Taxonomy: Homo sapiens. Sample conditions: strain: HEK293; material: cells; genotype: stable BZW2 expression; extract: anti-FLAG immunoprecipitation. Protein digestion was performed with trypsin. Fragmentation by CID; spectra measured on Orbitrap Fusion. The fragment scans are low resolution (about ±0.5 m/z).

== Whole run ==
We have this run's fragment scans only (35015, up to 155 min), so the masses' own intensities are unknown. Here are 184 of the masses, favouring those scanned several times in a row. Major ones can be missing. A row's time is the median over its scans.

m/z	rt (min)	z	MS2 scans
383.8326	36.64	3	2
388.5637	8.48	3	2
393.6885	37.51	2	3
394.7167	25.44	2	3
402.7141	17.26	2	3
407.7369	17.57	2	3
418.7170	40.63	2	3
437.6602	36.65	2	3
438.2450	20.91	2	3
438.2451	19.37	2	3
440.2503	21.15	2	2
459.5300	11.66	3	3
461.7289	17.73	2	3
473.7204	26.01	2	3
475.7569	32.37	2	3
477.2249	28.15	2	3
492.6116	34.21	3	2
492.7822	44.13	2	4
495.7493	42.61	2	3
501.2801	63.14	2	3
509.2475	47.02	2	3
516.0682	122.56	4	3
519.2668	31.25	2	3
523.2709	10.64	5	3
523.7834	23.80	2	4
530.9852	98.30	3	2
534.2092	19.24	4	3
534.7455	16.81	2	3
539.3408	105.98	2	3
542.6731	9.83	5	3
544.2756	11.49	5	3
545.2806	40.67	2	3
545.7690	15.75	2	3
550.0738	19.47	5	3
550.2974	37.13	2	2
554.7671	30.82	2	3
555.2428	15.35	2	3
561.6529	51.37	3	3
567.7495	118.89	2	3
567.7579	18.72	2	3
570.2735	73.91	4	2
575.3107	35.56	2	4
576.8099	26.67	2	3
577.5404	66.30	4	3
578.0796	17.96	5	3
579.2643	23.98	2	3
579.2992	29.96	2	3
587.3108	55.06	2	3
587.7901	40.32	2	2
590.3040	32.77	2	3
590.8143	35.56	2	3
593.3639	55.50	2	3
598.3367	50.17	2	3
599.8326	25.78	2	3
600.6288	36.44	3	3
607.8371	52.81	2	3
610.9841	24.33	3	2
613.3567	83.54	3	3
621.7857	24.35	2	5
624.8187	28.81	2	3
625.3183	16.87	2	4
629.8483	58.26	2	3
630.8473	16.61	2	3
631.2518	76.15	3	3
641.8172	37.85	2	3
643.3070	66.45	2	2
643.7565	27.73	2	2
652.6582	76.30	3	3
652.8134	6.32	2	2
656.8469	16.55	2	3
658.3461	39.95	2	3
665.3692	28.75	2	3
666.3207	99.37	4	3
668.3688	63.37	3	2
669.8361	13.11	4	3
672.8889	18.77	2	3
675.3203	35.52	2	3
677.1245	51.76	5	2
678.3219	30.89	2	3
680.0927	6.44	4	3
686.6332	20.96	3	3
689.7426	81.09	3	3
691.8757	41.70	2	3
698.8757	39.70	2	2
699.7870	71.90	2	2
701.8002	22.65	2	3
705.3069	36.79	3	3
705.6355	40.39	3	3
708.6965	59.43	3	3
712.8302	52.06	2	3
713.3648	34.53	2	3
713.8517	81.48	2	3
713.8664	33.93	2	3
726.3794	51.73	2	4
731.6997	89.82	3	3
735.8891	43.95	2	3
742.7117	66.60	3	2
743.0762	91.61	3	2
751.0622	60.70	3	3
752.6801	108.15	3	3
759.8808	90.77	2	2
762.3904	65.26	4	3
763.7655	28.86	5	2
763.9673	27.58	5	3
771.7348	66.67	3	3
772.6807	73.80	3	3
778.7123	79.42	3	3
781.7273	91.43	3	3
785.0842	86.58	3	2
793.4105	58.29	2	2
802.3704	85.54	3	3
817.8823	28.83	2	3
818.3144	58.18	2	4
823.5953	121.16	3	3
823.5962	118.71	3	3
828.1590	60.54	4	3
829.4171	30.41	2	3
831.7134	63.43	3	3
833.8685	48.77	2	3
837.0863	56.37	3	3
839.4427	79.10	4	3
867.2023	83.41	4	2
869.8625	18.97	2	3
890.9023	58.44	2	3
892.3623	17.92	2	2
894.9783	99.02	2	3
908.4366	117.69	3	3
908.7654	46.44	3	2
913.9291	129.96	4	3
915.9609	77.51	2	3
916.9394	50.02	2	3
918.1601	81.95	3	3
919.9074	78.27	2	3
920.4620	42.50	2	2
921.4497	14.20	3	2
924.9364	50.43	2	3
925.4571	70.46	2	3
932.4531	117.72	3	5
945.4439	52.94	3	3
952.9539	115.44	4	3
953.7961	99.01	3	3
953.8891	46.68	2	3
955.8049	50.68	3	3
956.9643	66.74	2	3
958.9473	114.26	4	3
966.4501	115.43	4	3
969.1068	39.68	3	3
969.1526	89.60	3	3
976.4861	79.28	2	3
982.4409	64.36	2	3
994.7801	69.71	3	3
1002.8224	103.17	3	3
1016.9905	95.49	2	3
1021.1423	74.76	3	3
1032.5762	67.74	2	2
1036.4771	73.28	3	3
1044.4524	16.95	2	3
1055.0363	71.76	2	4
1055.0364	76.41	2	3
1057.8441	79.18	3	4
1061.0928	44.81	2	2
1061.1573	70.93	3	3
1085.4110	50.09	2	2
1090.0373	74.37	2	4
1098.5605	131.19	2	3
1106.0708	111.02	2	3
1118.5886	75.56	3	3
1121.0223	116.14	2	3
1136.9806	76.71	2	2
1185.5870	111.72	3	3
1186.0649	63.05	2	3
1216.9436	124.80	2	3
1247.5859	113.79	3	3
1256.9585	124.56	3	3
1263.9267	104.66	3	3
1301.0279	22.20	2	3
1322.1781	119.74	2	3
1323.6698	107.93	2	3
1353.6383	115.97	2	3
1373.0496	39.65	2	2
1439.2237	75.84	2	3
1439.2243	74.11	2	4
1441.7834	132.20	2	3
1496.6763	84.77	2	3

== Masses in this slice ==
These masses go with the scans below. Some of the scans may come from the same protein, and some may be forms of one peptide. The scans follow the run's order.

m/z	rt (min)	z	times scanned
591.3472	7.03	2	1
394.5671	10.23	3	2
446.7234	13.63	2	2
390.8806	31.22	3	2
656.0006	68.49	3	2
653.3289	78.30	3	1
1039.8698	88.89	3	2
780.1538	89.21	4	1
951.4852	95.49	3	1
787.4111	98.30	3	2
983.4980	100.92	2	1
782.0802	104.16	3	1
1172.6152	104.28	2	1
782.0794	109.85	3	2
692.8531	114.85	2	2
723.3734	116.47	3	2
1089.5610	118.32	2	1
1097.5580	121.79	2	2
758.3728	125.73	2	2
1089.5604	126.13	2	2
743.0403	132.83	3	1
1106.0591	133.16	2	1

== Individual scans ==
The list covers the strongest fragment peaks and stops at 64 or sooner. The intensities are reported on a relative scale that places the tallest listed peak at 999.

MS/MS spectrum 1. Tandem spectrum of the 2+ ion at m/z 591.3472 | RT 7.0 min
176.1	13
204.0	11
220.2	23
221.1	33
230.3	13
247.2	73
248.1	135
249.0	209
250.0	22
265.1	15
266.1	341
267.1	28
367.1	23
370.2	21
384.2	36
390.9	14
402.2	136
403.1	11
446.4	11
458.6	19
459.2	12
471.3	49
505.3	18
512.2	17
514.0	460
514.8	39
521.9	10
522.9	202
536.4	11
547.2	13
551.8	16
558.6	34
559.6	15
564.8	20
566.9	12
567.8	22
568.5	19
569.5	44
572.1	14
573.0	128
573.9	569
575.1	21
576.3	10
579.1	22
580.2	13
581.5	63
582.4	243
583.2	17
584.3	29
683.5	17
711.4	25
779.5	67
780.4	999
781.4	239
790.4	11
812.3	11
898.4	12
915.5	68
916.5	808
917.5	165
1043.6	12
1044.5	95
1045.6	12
Assigned peaks: b2-H2O at 248.1, b2-NH3 at 249.0, b2 at 266.1, y3 at 370.2, b3-H2O at 384.2, b3 at 402.2, b3 iso1 at 403.1, y9-H2O²⁺ at 514.0, y9²⁺ at 522.9, precursor-H2O²⁺ at 582.4, y5 at 584.3, b6 at 711.4, y7 at 780.4, y7 iso1 at 781.4, y8 at 916.5, y8 iso1 at 917.5, y9 at 1044.5, y9 iso1 at 1045.6
Proposed peptides:
* HQK[+8.0142]PVLTGQR[+10.0083]: very high, 99%
Protein: eIF5-mimic protein 1 (BZW2, Q9Y6E2)

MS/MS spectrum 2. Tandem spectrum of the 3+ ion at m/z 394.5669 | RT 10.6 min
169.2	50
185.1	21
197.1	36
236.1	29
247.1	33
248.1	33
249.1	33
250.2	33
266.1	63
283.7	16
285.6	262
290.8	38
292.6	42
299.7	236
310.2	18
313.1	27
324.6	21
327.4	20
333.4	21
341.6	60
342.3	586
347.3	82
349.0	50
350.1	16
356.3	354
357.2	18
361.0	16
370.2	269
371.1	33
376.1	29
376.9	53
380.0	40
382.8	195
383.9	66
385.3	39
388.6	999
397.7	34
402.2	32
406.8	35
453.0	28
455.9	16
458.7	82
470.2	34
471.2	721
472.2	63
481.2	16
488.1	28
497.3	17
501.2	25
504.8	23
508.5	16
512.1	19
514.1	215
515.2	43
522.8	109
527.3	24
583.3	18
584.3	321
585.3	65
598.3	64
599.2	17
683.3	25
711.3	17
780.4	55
The same neutral mass as scan 1, at another charge, but 4 min later. Shared peaks include that scan's b2, b3, y3, y5, y7 and y9²⁺.
Assigned peaks: y1 at 185.1, b2-H2O at 248.1, b2 at 266.1, y5²⁺ at 292.6, b5²⁺ at 299.7, y2 at 313.1, y6²⁺ at 342.3, b6-H2O²⁺ at 347.3, b6²⁺ at 356.3, y3 at 370.2, y3 iso1 at 371.1, precursor-H2O³⁺ at 388.6, b3 at 402.2, b7²⁺ at 406.8, y8²⁺ at 458.7, y4 at 471.2, y4 iso1 at 472.2, y9-H2O²⁺ or y9-NH3²⁺ at 514.1, y9²⁺ at 522.8, y5 at 584.3, y5 iso1 at 585.3, b5 at 598.3, b5 iso1 at 599.2, y6 at 683.3, y7 at 780.4
Proposed peptides:
* HQK[+8.0142]PVLTGQR[+10.0083]: very high, 99%
Protein: eIF5-mimic protein 1 (BZW2, Q9Y6E2)

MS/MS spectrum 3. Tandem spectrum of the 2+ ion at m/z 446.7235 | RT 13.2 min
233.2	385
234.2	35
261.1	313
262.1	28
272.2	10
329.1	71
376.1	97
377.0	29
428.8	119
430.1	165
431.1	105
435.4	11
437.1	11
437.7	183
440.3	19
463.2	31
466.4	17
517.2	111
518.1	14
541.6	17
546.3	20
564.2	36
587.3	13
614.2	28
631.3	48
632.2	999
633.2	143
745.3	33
Assigned peaks: a2 at 233.2, b2 at 261.1, y3 at 329.1, b3 at 376.1, b3 iso1 at 377.0, y4 at 430.1, precursor-H2O²⁺ at 437.7, b4 at 463.2, y5 at 517.2, y5 iso1 at 518.1, b5 at 564.2, y6-H2O at 614.2, y6 at 632.2, y6 iso1 at 633.2, y7 at 745.3
Proposed peptides:
* FLDSTGSR[+10.0083]: very high, 99%
Protein: eIF5-mimic protein 1 (BZW2, Q9Y6E2)

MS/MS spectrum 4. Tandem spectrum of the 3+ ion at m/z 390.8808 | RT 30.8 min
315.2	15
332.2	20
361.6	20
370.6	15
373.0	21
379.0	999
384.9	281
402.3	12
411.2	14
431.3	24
Assigned peaks: y2 at 332.2, b6-H2O²⁺ at 361.6, precursor-H2O³⁺ at 384.9, y3 at 431.3
Proposed peptides:
* EK[+8.0142]FEPTVFR[+10.0083]: moderate, 65%
* other: very low, 35%
Protein: eIF5-mimic protein 1 (BZW2, Q9Y6E2), if the peptide is right

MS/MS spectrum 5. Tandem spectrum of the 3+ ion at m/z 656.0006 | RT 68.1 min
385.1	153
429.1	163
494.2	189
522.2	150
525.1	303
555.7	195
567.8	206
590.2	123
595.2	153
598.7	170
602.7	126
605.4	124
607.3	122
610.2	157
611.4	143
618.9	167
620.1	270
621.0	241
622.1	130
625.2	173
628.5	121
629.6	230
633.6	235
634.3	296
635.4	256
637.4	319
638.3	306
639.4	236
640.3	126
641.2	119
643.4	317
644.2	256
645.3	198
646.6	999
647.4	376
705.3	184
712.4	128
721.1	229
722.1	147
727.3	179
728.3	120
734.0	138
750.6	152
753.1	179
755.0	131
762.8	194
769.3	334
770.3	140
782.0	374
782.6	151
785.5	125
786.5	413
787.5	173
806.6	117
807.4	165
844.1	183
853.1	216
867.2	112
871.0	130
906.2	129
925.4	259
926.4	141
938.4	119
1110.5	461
Assigned peaks: b4 at 429.1, y5 at 525.1, b12²⁺ at 607.3, y14²⁺ at 705.3, b7 at 727.3, y15²⁺ at 769.3, b17²⁺ at 871.0, y9 at 925.4, y9 iso1 at 926.4
Proposed peptides:
* DTLVQGLNEAGDDLEAVAK[+8.0142]: moderate, 75%
* other: very low, 25%
Protein: eIF5-mimic protein 1 (BZW2, Q9Y6E2), if the peptide is right

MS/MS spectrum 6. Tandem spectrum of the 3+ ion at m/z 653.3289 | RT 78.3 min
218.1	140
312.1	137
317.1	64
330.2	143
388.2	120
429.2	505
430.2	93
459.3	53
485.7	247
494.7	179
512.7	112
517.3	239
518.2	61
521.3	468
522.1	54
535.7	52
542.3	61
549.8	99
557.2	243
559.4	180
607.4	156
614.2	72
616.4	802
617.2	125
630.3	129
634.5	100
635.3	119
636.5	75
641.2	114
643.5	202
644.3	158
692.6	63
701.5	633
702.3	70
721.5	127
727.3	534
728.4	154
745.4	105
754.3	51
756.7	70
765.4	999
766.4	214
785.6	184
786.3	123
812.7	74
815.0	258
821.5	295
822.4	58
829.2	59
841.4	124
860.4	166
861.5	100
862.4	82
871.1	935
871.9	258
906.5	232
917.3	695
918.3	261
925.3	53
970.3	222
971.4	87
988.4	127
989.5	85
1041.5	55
Assigned peaks: y2 at 218.1, b3-H2O at 312.1, y3 at 317.1, b3 at 330.2, y4 at 388.2, b4 at 429.2, b4 iso1 at 430.2, y9²⁺ at 459.3, b9²⁺ or y10-H2O²⁺ at 485.7, y10²⁺ at 494.7, y5 at 517.3, y5 iso1 at 518.2, b10²⁺ at 521.3, b11²⁺ at 549.8, b5 at 557.2, y11²⁺ at 559.4, b12²⁺ or y12-H2O²⁺ at 607.4, b6 at 614.2, y12²⁺ at 616.4, y6 at 630.3, y14²⁺ at 701.5, b14²⁺ at 721.5, b7 at 727.3, y7 at 745.4, y15²⁺ at 765.4, y16²⁺ at 815.0, b16²⁺ at 821.5, b8 at 841.4, y8 at 860.4, y8 iso1 at 861.5, b17²⁺ at 871.1, b18²⁺ at 906.5, y9 at 917.3, y9 iso1 at 918.3, y10 at 988.4, y10 iso1 at 989.5, b10 at 1041.5
Proposed peptides:
* DTLVQGLNEAGDDLEAVAK: very high, 99%
Protein: eIF5-mimic protein 1 (BZW2, Q9Y6E2)

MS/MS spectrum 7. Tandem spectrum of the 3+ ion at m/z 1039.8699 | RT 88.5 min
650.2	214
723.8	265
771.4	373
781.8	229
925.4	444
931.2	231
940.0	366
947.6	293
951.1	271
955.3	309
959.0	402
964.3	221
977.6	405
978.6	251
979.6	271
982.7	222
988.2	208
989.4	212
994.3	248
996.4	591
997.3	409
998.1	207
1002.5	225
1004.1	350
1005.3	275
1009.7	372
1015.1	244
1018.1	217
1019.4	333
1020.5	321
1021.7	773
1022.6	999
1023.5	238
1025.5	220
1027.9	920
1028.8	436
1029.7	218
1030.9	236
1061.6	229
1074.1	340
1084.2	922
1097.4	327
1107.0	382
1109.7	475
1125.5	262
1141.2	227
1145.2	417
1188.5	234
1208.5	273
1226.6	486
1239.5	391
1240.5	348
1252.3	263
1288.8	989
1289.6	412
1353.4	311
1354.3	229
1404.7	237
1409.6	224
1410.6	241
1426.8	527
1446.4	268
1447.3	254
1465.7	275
Assigned peaks: y9 at 925.4, b16-H2O²⁺ at 931.2, b16²⁺ at 940.0, y10 at 996.4, y10 iso1 at 997.3, b18²⁺ at 1061.6, b19²⁺ at 1097.4, y11 at 1125.5, y12 at 1239.5, y12 iso1 at 1240.5, y24²⁺ at 1288.8, y25²⁺ at 1353.4, y14 at 1409.6, y14 iso1 at 1410.6, y26²⁺ at 1426.8
Proposed peptides:
* EK[+8.0142]FEPTVFR[+10.0083]DTLVQGLNEAGDDLEAVAK[+8.0142]: high, 90%
Protein: eIF5-mimic protein 1 (BZW2, Q9Y6E2)

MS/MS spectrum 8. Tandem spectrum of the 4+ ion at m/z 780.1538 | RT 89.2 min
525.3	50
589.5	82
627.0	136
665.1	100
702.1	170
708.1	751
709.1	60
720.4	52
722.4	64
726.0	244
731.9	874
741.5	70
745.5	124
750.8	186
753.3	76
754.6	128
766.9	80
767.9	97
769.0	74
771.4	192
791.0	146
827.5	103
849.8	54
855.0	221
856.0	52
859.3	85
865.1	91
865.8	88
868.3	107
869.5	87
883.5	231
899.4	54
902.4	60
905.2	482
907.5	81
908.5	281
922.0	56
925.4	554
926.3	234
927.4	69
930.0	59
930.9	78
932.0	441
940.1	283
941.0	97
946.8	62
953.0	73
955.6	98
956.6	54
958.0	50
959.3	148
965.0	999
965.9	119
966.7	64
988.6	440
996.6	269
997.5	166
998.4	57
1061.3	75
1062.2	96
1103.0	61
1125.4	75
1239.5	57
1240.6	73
Same neutral mass as scan 7, in a different charge state. Shared peaks include scan 7's b16²⁺, y9, y10 and y12.
Assigned peaks: b15³⁺ at 589.5, b17³⁺ at 665.1, b18³⁺ at 708.1, b19³⁺ at 731.9, b12²⁺ at 741.5, b20³⁺ at 750.8, y7 at 753.3, b13²⁺ at 791.0, b22³⁺ or y23³⁺ at 827.5, b14²⁺ at 855.0, y8 at 868.3, b15²⁺ at 883.5, y9 at 925.4, y9 iso1 at 926.3, b25³⁺ at 932.0, b16²⁺ at 940.1, b26³⁺ at 965.0, y10 at 996.6, y10 iso1 at 997.5, y12 at 1239.5
Proposed peptides:
* EK[+8.0142]FEPTVFR[+10.0083]DTLVQGLNEAGDDLEAVAK[+8.0142]: very high, 99%
Protein: eIF5-mimic protein 1 (BZW2, Q9Y6E2)

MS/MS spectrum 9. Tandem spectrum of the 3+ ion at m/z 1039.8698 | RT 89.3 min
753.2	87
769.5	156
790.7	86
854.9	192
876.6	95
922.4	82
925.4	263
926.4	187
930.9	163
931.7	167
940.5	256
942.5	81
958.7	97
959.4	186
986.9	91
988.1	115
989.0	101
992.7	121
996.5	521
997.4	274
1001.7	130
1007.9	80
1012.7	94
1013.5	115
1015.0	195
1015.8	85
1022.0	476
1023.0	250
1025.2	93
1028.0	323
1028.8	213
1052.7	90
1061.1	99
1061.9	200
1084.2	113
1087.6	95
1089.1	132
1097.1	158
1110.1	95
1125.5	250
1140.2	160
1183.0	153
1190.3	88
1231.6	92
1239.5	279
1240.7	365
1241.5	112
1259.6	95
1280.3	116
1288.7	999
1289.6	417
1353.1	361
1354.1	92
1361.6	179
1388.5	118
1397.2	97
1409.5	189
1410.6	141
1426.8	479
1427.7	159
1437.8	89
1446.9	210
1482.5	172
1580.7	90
Same precursor as scan 7. Recurring here: that scan's y9, y10, y11, y12, y14, y24²⁺, y25²⁺ and y26²⁺.
Assigned peaks: y7 at 753.2, y15²⁺ at 769.5, b14²⁺ at 854.9, y9 at 925.4, y9 iso1 at 926.4, y10 at 996.5, y10 iso1 at 997.4, b19²⁺ at 1097.1, y11 at 1125.5, y21²⁺ at 1140.2, b21²⁺ at 1183.0, y12 at 1239.5, y24²⁺ at 1288.7, y25²⁺ at 1353.1, b24²⁺ at 1361.6, b25²⁺ at 1397.2, y14 at 1409.5, y14 iso1 at 1410.6, y26²⁺ at 1426.8, b26²⁺ at 1446.9, b27²⁺ at 1482.5, b13 at 1580.7
Proposed peptides:
* EK[+8.0142]FEPTVFR[+10.0083]DTLVQGLNEAGDDLEAVAK[+8.0142]: very high, 99%
Protein: eIF5-mimic protein 1 (BZW2, Q9Y6E2)

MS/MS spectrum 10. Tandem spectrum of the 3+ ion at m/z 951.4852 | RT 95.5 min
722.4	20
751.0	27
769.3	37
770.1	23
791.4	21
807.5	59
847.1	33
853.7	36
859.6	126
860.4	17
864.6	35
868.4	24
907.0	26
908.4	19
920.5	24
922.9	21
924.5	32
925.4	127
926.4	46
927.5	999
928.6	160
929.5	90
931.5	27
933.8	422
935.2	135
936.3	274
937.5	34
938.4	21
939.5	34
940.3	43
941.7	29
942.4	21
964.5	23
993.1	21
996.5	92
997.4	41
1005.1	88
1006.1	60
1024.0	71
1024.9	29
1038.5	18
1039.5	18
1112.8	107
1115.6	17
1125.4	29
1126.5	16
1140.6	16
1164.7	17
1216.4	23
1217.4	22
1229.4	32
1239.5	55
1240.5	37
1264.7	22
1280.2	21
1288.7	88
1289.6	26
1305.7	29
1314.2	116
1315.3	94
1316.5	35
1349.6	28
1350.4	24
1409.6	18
Relative to scan 8, the neutral mass is about 265.15 Da lighter. Shared peaks include scan 8's y8, y9, y10 and y12. Moved by the same mass, divided by the ion's charge: scan 8's b15²⁺ to 751.0 (b13²⁺ here), b16²⁺ to 807.5 (b14²⁺ here).
Assigned peaks: b13²⁺ at 751.0, y15²⁺ at 769.3, b14²⁺ at 807.5, y24³⁺ at 859.6, b15²⁺ at 864.6, y8 at 868.4, y9 at 925.4, y9 iso1 at 926.4, b17²⁺ at 964.5, b18²⁺ at 993.1, y10 at 996.5, y10 iso1 at 997.4, y11 at 1125.4, y11 iso1 at 1126.5, b10 at 1216.4, b10 iso1 at 1217.4, y12 at 1239.5, y12 iso1 at 1240.5, b23²⁺ at 1264.7, y24²⁺ at 1288.7, b24²⁺ at 1314.2, b25²⁺ at 1349.6, y14 at 1409.6
Proposed peptides:
* FEPTVFR[+10.0083]DTLVQGLNEAGDDLEAVAK[+8.0142]: very high, 99%
Protein: eIF5-mimic protein 1 (BZW2, Q9Y6E2)

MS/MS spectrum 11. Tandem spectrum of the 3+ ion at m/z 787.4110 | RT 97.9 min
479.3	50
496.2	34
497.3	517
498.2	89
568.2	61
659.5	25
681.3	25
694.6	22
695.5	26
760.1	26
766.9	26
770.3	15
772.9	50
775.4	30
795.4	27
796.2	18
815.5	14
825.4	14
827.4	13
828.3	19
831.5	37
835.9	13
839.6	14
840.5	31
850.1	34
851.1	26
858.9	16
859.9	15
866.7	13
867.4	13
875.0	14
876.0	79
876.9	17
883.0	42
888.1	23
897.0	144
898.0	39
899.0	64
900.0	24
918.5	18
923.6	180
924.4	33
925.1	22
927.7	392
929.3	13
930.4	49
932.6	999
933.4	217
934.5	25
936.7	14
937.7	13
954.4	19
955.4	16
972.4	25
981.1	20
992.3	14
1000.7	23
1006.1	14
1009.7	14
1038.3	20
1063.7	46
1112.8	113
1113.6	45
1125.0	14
Assigned peaks: y5-H2O at 479.3, y5 at 497.3, y6 at 568.2, b11²⁺ at 659.5, y7 at 681.3, b14²⁺ at 766.9, b15²⁺ at 840.5, b16²⁺ at 897.0, b17²⁺ at 932.6
Proposed peptides:
* R[+10.0083]YADTLFDILVAGSM[+15.9949]LAPGGTR[+10.0083]: very high, 99%
Protein: eIF5-mimic protein 1 (BZW2, Q9Y6E2)

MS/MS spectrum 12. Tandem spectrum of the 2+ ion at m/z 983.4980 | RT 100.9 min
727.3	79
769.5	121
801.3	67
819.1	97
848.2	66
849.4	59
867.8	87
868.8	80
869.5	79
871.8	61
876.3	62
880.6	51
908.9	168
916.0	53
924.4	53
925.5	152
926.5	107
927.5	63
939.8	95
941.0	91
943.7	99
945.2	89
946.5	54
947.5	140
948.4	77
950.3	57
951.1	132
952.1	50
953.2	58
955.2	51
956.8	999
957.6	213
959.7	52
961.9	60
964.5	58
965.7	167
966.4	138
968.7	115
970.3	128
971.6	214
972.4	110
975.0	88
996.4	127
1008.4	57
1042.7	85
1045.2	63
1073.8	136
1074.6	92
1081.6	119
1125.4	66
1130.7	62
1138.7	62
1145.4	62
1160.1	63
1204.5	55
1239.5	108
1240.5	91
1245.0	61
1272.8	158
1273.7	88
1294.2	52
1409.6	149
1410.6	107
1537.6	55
Against scan 6, this peptide measures about 8.02 Da heavier. Recurring here: that scan's b7. Shifted by that mass, divided by the ion's charge: scan 6's y9 to 925.5, y10 to 996.4, y15²⁺ to 769.5, y16²⁺ to 819.1.
Assigned peaks: b7 at 727.3, y15²⁺ at 769.5, y16²⁺ at 819.1, y9 at 925.5, y9 iso1 at 926.5, b9 at 970.3, y10 at 996.4, y11 at 1125.4, y12 at 1239.5, y12 iso1 at 1240.5, y14 at 1409.6, y14 iso1 at 1410.6, y15 at 1537.6
Proposed peptides:
* DTLVQGLNEAGDDLEAVAK[+8.0142]: very high, 99%
Protein: eIF5-mimic protein 1 (BZW2, Q9Y6E2)

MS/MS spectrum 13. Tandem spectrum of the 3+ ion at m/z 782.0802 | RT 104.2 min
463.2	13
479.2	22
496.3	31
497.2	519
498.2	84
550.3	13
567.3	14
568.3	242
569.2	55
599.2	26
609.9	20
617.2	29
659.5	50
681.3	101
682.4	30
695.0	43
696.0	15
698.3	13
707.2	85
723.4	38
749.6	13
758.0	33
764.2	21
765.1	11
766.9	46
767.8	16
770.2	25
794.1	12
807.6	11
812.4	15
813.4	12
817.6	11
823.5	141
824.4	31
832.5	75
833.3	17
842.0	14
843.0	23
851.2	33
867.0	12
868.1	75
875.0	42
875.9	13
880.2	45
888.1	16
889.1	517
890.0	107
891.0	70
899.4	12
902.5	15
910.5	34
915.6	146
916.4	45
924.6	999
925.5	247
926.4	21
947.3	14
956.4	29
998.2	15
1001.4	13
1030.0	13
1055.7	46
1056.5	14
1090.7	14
Relative to scan 11, this peptide measures about 15.99 Da lighter. Recurring here: that scan's b11²⁺, b14²⁺, y5, y6 and y7. Shifted by that mass, divided by the ion's charge: scan 11's b15²⁺ to 832.5, b16²⁺ to 889.1, b17²⁺ to 924.6.
Assigned peaks: y5 at 497.2, y6 at 568.3, y6 iso1 at 569.2, b5-H2O at 599.2, b10²⁺ at 609.9, b5 at 617.2, b11²⁺ at 659.5, y7 at 681.3, y7 iso1 at 682.4, b12²⁺ at 695.0, b13²⁺ at 723.4, b14²⁺ at 766.9, b15-H2O²⁺ at 823.5, b15²⁺ at 832.5, b16²⁺ at 889.1, b17²⁺ at 924.6, y10 at 956.4
Proposed peptides:
* R[+10.0083]YADTLFDILVAGSMLAPGGTR[+10.0083]: very high, 99%
Protein: eIF5-mimic protein 1 (BZW2, Q9Y6E2)

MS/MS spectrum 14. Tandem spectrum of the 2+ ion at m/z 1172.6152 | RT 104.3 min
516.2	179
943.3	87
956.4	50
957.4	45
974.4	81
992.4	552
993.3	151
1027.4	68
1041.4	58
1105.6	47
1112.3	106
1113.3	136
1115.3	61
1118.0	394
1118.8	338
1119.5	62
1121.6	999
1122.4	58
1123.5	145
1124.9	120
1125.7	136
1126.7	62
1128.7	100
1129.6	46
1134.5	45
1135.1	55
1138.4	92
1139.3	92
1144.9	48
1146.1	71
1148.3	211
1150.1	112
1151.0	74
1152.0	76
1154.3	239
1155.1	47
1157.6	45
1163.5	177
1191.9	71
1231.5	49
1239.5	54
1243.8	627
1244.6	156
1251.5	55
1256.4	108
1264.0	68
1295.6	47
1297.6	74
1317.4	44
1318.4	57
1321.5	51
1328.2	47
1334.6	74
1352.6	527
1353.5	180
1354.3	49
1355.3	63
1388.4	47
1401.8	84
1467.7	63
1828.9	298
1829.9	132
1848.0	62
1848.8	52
Assigned peaks: b4 at 516.2, y10 at 956.4, b8-H2O at 974.4, b8 at 992.4, b8 iso1 at 993.3, y11 at 1027.4, b9 at 1105.6, precursor-H2O²⁺ at 1163.5, y13 at 1239.5, y14-H2O at 1334.6, y14 at 1352.6, y14 iso1 at 1353.5, y15 at 1467.7, y18 at 1828.9, b17 at 1848.0
Proposed peptides:
* R[+10.0083]YADTLFDILVAGSMLAPGGTR[+10.0083]: high, 90%
Protein: eIF5-mimic protein 1 (BZW2, Q9Y6E2)

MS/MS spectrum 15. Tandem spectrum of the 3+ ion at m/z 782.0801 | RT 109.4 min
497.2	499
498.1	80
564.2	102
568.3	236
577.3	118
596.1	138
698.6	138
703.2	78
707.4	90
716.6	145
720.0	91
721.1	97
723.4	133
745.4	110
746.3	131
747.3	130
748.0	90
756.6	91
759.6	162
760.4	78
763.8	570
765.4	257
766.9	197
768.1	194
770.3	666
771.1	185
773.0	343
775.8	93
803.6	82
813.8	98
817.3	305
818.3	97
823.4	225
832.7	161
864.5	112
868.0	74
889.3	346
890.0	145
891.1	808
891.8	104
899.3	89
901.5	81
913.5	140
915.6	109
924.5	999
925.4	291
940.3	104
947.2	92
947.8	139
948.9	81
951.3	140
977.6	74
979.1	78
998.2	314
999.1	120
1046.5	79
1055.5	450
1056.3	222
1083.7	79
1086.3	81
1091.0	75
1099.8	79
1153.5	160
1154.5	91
Assigned peaks: -
Proposed peptides: unknown

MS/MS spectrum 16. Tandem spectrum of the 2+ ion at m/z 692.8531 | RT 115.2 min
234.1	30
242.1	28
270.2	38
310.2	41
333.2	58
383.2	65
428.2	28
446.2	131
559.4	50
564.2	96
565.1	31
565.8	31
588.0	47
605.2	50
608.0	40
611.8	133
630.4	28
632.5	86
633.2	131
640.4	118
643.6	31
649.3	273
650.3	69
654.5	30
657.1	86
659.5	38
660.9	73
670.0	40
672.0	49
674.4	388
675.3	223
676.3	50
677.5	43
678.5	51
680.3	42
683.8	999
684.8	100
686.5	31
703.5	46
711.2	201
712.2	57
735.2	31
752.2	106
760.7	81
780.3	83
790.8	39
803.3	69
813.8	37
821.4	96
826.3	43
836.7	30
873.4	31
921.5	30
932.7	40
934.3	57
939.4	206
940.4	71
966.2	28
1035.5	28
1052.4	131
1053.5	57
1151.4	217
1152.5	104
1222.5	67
Assigned peaks: y3 at 234.1, y4 at 333.2, y5-H2O at 428.2, y5 at 446.2, b5 at 564.2, b5 iso1 at 565.1, y7 at 674.4, y7 iso1 at 675.3, precursor-H2O²⁺ at 683.8, b6 at 711.2, b6 iso1 at 712.2, y8-H2O at 803.3, y8 at 821.4, b7 at 826.3, b8 at 939.4, b8 iso1 at 940.4, y10 at 1035.5, b9 at 1052.4, b9 iso1 at 1053.5, b10 at 1151.4, b10 iso1 at 1152.5, b11 at 1222.5
Proposed peptides:
* YADTLFDILVAGS: very high, 99%
Protein: eIF5-mimic protein 1 (BZW2, Q9Y6E2)

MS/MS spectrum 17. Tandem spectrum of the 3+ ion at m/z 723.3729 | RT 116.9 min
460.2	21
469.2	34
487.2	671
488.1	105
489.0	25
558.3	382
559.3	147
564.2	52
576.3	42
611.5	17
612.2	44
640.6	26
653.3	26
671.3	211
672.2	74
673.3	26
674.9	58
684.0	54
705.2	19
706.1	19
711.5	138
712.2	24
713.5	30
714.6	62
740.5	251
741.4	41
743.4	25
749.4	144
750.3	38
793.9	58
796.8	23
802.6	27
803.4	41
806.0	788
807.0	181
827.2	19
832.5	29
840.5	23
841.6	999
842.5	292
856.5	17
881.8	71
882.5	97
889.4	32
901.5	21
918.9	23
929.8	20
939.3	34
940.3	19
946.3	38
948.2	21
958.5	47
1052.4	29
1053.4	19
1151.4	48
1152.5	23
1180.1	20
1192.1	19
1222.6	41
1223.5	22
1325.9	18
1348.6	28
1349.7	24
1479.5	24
Against scan 16, this peptide measures about 783.41 Da heavier. Recurring here: scan 16's b5, b8, b9, b10 and b11.
Assigned peaks: y5-H2O at 469.2, y5 at 487.2, y5 iso1 at 488.1, y6 at 558.3, y6 iso1 at 559.3, b5 at 564.2, b10²⁺ at 576.3, y7-H2O at 653.3, y7 at 671.3, y7 iso1 at 672.2, b13-H2O²⁺ at 674.9, b14-H2O²⁺ at 740.5, b14²⁺ at 749.4, b15²⁺ at 806.0, b16-H2O²⁺ at 832.5, b16²⁺ at 841.6, y9 at 889.4, b8 at 939.3, b8 iso1 at 940.3, b9 at 1052.4, b9 iso1 at 1053.4, b10 at 1151.4, b10 iso1 at 1152.5, b11 at 1222.6, b11 iso1 at 1223.5, b13-H2O at 1348.6, b13-H2O iso1 at 1349.7
Proposed peptides:
* YADTLFDILVAGSMLAPGGTR: very high, 99%
Protein: eIF5-mimic protein 1 (BZW2, Q9Y6E2)

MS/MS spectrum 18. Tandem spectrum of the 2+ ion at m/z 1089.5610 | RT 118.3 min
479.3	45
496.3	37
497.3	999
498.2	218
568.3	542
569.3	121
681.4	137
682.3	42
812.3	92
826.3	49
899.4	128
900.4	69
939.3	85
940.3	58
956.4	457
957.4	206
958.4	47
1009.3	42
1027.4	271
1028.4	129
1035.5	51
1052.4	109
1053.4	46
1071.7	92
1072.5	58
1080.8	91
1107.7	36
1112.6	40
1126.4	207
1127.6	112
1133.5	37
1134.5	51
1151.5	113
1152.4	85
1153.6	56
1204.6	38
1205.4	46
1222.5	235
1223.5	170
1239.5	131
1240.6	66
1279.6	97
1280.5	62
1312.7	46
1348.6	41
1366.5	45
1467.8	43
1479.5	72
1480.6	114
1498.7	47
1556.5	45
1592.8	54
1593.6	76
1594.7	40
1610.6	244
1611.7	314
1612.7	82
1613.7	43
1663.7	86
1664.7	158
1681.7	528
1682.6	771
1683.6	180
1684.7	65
Relative to scan 17, the neutral mass is about 10.01 Da heavier. The peaks in common include scan 17's b8, b9, b10 and b11. Shifted by that mass: scan 17's y5 to 497.3, y6 to 568.3, y7 to 681.4, y9 to 899.4.
Assigned peaks: y5 at 497.3, y5 iso1 at 498.2, y6 at 568.3, y6 iso1 at 569.3, y7 at 681.4, y7 iso1 at 682.3, y8 at 812.3, b7 at 826.3, y9 at 899.4, y9 iso1 at 900.4, b8 at 939.3, b8 iso1 at 940.3, y10 at 956.4, y10 iso1 at 957.4, y11 at 1027.4, y11 iso1 at 1028.4, b9 at 1052.4, b9 iso1 at 1053.4, precursor-H2O²⁺ at 1080.8, y12 at 1126.4, y12 iso1 at 1127.6, b10-H2O at 1133.5, b10-NH3 at 1134.5, b10 at 1151.5, b10 iso1 at 1152.4, b11-H2O at 1204.6, b11 at 1222.5, b11 iso1 at 1223.5, y13 at 1239.5, y13 iso1 at 1240.6, b12 at 1279.6, b12 iso1 at 1280.5, b13-H2O at 1348.6, b13 at 1366.5, y15 at 1467.8, b14-H2O at 1479.5, b15-H2O at 1592.8, b15-NH3 at 1593.6, b15-NH3 iso1 at 1594.7, b15 at 1610.6, b16-H2O at 1663.7, b16 at 1681.7
Proposed peptides:
* YADTLFDILVAGSMLAPGGTR[+10.0083]: very high, 99%
Protein: eIF5-mimic protein 1 (BZW2, Q9Y6E2)

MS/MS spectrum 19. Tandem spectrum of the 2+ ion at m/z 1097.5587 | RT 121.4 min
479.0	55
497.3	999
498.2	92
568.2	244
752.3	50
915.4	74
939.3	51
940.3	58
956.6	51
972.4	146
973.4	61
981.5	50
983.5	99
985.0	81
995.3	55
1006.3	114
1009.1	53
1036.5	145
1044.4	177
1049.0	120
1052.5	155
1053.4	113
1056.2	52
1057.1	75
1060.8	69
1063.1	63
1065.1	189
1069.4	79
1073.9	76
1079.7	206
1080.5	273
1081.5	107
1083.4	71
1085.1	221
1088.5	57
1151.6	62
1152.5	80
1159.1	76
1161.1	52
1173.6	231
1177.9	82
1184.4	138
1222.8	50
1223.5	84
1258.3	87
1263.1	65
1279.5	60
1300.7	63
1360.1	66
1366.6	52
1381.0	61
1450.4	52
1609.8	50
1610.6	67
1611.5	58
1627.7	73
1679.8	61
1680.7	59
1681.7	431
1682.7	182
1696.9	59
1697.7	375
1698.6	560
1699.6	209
Against scan 18, the neutral mass is about 16.00 Da heavier. Recurring here: scan 18's b8, b9, b10, b12, b13, y5 and y6. Moved by the same mass: that scan's b16 to 1697.7, y9 to 915.4, y10 to 972.4.
Assigned peaks: y5 at 497.3, y5 iso1 at 498.2, y6 at 568.2, y9 at 915.4, b8 at 939.3, y10 at 972.4, y10 iso1 at 973.4, b9 at 1052.5, b9 iso1 at 1053.4, precursor-H2O²⁺ at 1088.5, b10 at 1151.6, b12 at 1279.5, b13 at 1366.6, b15-NH3 at 1609.8, b16-H2O at 1679.8, b16-H2O iso1 at 1680.7, b16 at 1697.7
Proposed peptides:
* YADTLFDILVAGSM[+15.9949]LAPGGTR[+10.0083]: high, 90%
Protein: eIF5-mimic protein 1 (BZW2, Q9Y6E2)

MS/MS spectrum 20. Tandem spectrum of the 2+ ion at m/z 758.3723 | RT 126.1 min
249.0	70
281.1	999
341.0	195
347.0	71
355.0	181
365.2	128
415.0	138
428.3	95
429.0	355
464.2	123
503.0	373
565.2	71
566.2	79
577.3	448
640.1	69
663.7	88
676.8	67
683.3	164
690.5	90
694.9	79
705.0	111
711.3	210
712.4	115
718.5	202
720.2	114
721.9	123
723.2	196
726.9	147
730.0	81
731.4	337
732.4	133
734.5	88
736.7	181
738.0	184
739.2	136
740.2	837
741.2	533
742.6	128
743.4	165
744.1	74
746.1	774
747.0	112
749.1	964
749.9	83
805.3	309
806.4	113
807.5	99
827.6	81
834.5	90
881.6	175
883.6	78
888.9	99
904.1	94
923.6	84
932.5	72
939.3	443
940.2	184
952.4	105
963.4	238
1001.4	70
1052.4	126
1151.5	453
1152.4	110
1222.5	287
Compared with scan 16, this peptide measures about 131.04 Da heavier. Recurring here: scan 16's b6, b8, b9, b10 and b11. Moved by the same mass: that scan's y3 to 365.2 (y4 here), y4 to 464.2 (y5 here), y5 to 577.3 (y6 here), y7 to 805.3 (y8 here), y8 to 952.4 (y9 here).
Assigned peaks: y4-H2O at 347.0, y4 at 365.2, y5 at 464.2, y6 at 577.3, a6 at 683.3, b6 at 711.3, b6 iso1 at 712.4, precursor-H2O²⁺ at 749.1, y8 at 805.3, y8 iso1 at 806.4, b8 at 939.3, b8 iso1 at 940.2, y9 at 952.4, b9 at 1052.4, b10 at 1151.5, b10 iso1 at 1152.4, b11 at 1222.5
Proposed peptides:
* YADTLFDILVAGSM: very high, 99%
Protein: eIF5-mimic protein 1 (BZW2, Q9Y6E2)

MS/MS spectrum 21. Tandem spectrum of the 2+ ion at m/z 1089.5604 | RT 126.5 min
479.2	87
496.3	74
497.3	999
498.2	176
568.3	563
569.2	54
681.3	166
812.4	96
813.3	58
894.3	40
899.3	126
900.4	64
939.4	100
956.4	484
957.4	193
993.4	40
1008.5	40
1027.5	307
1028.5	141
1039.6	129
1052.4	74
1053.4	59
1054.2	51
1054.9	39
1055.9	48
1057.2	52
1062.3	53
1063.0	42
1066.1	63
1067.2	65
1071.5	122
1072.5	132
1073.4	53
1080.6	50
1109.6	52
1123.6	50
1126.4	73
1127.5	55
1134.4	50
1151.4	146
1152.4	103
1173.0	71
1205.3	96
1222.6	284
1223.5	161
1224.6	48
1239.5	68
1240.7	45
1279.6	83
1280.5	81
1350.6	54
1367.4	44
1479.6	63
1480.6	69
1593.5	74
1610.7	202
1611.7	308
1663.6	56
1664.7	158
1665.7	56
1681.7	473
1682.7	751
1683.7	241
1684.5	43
The same precursor as scan 18, but 8 min later. Recurring here: scan 18's y6, y7, y8, y9, y10, y11, y12 and y13.
Assigned peaks: y5-H2O or y10²⁺ at 479.2, y5 at 497.3, y5 iso1 at 498.2, y6 at 568.3, y6 iso1 at 569.2, y7 at 681.3, y8 at 812.4, y8 iso1 at 813.3, y9 at 899.3, y9 iso1 at 900.4, b8 at 939.4, y10 at 956.4, y10 iso1 at 957.4, y11 at 1027.5, y11 iso1 at 1028.5, b9 at 1052.4, b9 iso1 at 1053.4, precursor-H2O²⁺ at 1080.6, a10 at 1123.6, y12 at 1126.4, y12 iso1 at 1127.5, b10 at 1151.4, b10 iso1 at 1152.4, b11 at 1222.6, b11 iso1 at 1223.5, y13 at 1239.5, y13 iso1 at 1240.7, b12 at 1279.6, b12 iso1 at 1280.5, b14-H2O at 1479.6, b15 at 1610.7, b16-NH3 at 1664.7, b16-NH3 iso1 at 1665.7, b16 at 1681.7
Proposed peptides:
* YADTLFDILVAGSMLAPGGTR[+10.0083]: high, 90%
Protein: eIF5-mimic protein 1 (BZW2, Q9Y6E2)

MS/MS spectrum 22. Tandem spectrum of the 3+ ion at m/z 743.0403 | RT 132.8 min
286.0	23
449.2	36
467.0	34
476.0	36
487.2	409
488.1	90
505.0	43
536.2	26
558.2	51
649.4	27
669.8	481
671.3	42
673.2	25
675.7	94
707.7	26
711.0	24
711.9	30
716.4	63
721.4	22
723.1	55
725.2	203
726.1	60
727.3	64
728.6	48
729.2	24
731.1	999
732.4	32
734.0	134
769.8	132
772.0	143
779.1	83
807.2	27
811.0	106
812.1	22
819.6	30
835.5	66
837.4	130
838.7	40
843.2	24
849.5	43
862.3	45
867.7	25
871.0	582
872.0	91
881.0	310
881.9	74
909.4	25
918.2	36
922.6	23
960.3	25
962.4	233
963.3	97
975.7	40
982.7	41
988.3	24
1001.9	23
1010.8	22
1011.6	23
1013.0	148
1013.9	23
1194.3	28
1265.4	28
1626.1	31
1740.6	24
Against scan 17, this peptide measures about 59.00 Da heavier. The peaks in common include scan 17's y5, y6 and y7. Moved by the same mass, divided by the ion's charge: that scan's b14²⁺ to 779.1, b15²⁺ to 835.5, b16²⁺ to 871.0.
Assigned peaks: y5 at 487.2, y5 iso1 at 488.1, y6 at 558.2, y7 at 671.3, b14-H2O²⁺ at 769.8, b14²⁺ at 779.1, y16²⁺ at 811.0, b15²⁺ at 835.5, y17²⁺ at 867.7, b16²⁺ at 871.0, y18²⁺ at 918.2, y10 at 962.4, y10 iso1 at 963.3, y19²⁺ at 975.7, b11 at 1265.4
Proposed peptides:
* [+43.0058]-YADTLFDILVAGSM[+15.9949]LAPGGTR: high, 90%
Protein: eIF5-mimic protein 1 (BZW2, Q9Y6E2)

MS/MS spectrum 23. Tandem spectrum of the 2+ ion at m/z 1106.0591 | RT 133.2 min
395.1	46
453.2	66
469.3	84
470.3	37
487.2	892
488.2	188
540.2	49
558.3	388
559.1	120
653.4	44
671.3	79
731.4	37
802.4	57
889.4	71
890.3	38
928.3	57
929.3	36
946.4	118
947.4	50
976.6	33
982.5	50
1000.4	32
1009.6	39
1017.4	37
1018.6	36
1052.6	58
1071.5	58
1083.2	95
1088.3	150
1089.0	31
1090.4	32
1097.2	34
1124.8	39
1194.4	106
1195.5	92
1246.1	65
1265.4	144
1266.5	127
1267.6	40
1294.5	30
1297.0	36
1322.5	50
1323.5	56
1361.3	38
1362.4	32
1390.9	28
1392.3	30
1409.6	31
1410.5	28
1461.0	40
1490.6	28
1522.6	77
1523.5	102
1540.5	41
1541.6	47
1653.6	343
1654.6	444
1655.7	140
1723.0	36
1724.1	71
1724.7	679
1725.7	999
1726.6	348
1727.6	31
Assigned peaks: y5-H2O at 469.3, y5 at 487.2, y5 iso1 at 488.2, y6-H2O at 540.2, y6 at 558.3, y6 iso1 at 559.1, y7 at 671.3, y8 at 802.4, y9 at 889.4, y9 iso1 at 890.3, y10-H2O at 928.3, y10-H2O iso1 at 929.3, y10 at 946.4, y10 iso1 at 947.4, b8 at 982.5, y11-NH3 at 1000.4, y11 at 1017.4, b10 at 1194.4, b10 iso1 at 1195.5, b11 at 1265.4, b11 iso1 at 1266.5, b12 at 1322.5, b13 at 1409.6, b13 iso1 at 1410.5, b14-H2O at 1522.6, b14 at 1540.5, b14 iso1 at 1541.6, b15 at 1653.6, b16 at 1724.7
Proposed peptides:
* [+43.0058]-YADTLFDILVAGSMLAPGGTR: low, 40%
* other: low, 60%
Protein: eIF5-mimic protein 1 (BZW2, Q9Y6E2), if the peptide is right

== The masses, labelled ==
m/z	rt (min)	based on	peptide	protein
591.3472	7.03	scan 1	HQK[+8.0142]PVLTGQR[+10.0083]	BZW2
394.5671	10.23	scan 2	HQK[+8.0142]PVLTGQR[+10.0083]	BZW2
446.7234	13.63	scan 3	FLDSTGSR[+10.0083]	BZW2
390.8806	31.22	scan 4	EK[+8.0142]FEPTVFR[+10.0083] (uncertain)	BZW2, if the peptide is right
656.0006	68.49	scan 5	DTLVQGLNEAGDDLEAVAK[+8.0142] (uncertain)	BZW2, if the peptide is right
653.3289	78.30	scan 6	DTLVQGLNEAGDDLEAVAK	BZW2
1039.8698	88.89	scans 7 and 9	EK[+8.0142]FEPTVFR[+10.0083]DTLVQGLNEAGDDLEAVAK[+8.0142]	BZW2
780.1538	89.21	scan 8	EK[+8.0142]FEPTVFR[+10.0083]DTLVQGLNEAGDDLEAVAK[+8.0142]	BZW2
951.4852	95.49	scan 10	FEPTVFR[+10.0083]DTLVQGLNEAGDDLEAVAK[+8.0142]	BZW2
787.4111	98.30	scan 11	R[+10.0083]YADTLFDILVAGSM[+15.9949]LAPGGTR[+10.0083]	BZW2
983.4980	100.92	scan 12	DTLVQGLNEAGDDLEAVAK[+8.0142]	BZW2
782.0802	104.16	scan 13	R[+10.0083]YADTLFDILVAGSMLAPGGTR[+10.0083]	BZW2
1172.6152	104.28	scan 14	R[+10.0083]YADTLFDILVAGSMLAPGGTR[+10.0083]	BZW2
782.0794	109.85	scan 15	unlabelled	-
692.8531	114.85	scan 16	YADTLFDILVAGS	BZW2
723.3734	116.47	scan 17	YADTLFDILVAGSMLAPGGTR	BZW2
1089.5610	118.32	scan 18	YADTLFDILVAGSMLAPGGTR[+10.0083]	BZW2
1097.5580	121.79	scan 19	YADTLFDILVAGSM[+15.9949]LAPGGTR[+10.0083]	BZW2
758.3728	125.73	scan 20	YADTLFDILVAGSM	BZW2
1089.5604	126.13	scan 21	YADTLFDILVAGSMLAPGGTR[+10.0083]	BZW2
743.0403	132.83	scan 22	[+43.0058]-YADTLFDILVAGSM[+15.9949]LAPGGTR	BZW2
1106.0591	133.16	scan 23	[+43.0058]-YADTLFDILVAGSMLAPGGTR (only a guess)	BZW2, if the peptide is right

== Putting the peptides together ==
- Scans 1, 2, 3, 6, 7, 8, 9, 10, 11, 12, 13, 14, 16, 17, 18, 19, 20, 21 and 22: 9 peptides of eIF5-mimic protein 1 (BZW2, Q9Y6E2). These scans cover residues 4-13, 23-58 and 63-84 of its 419 residues. Scans 4, 5 and 23 may belong here too.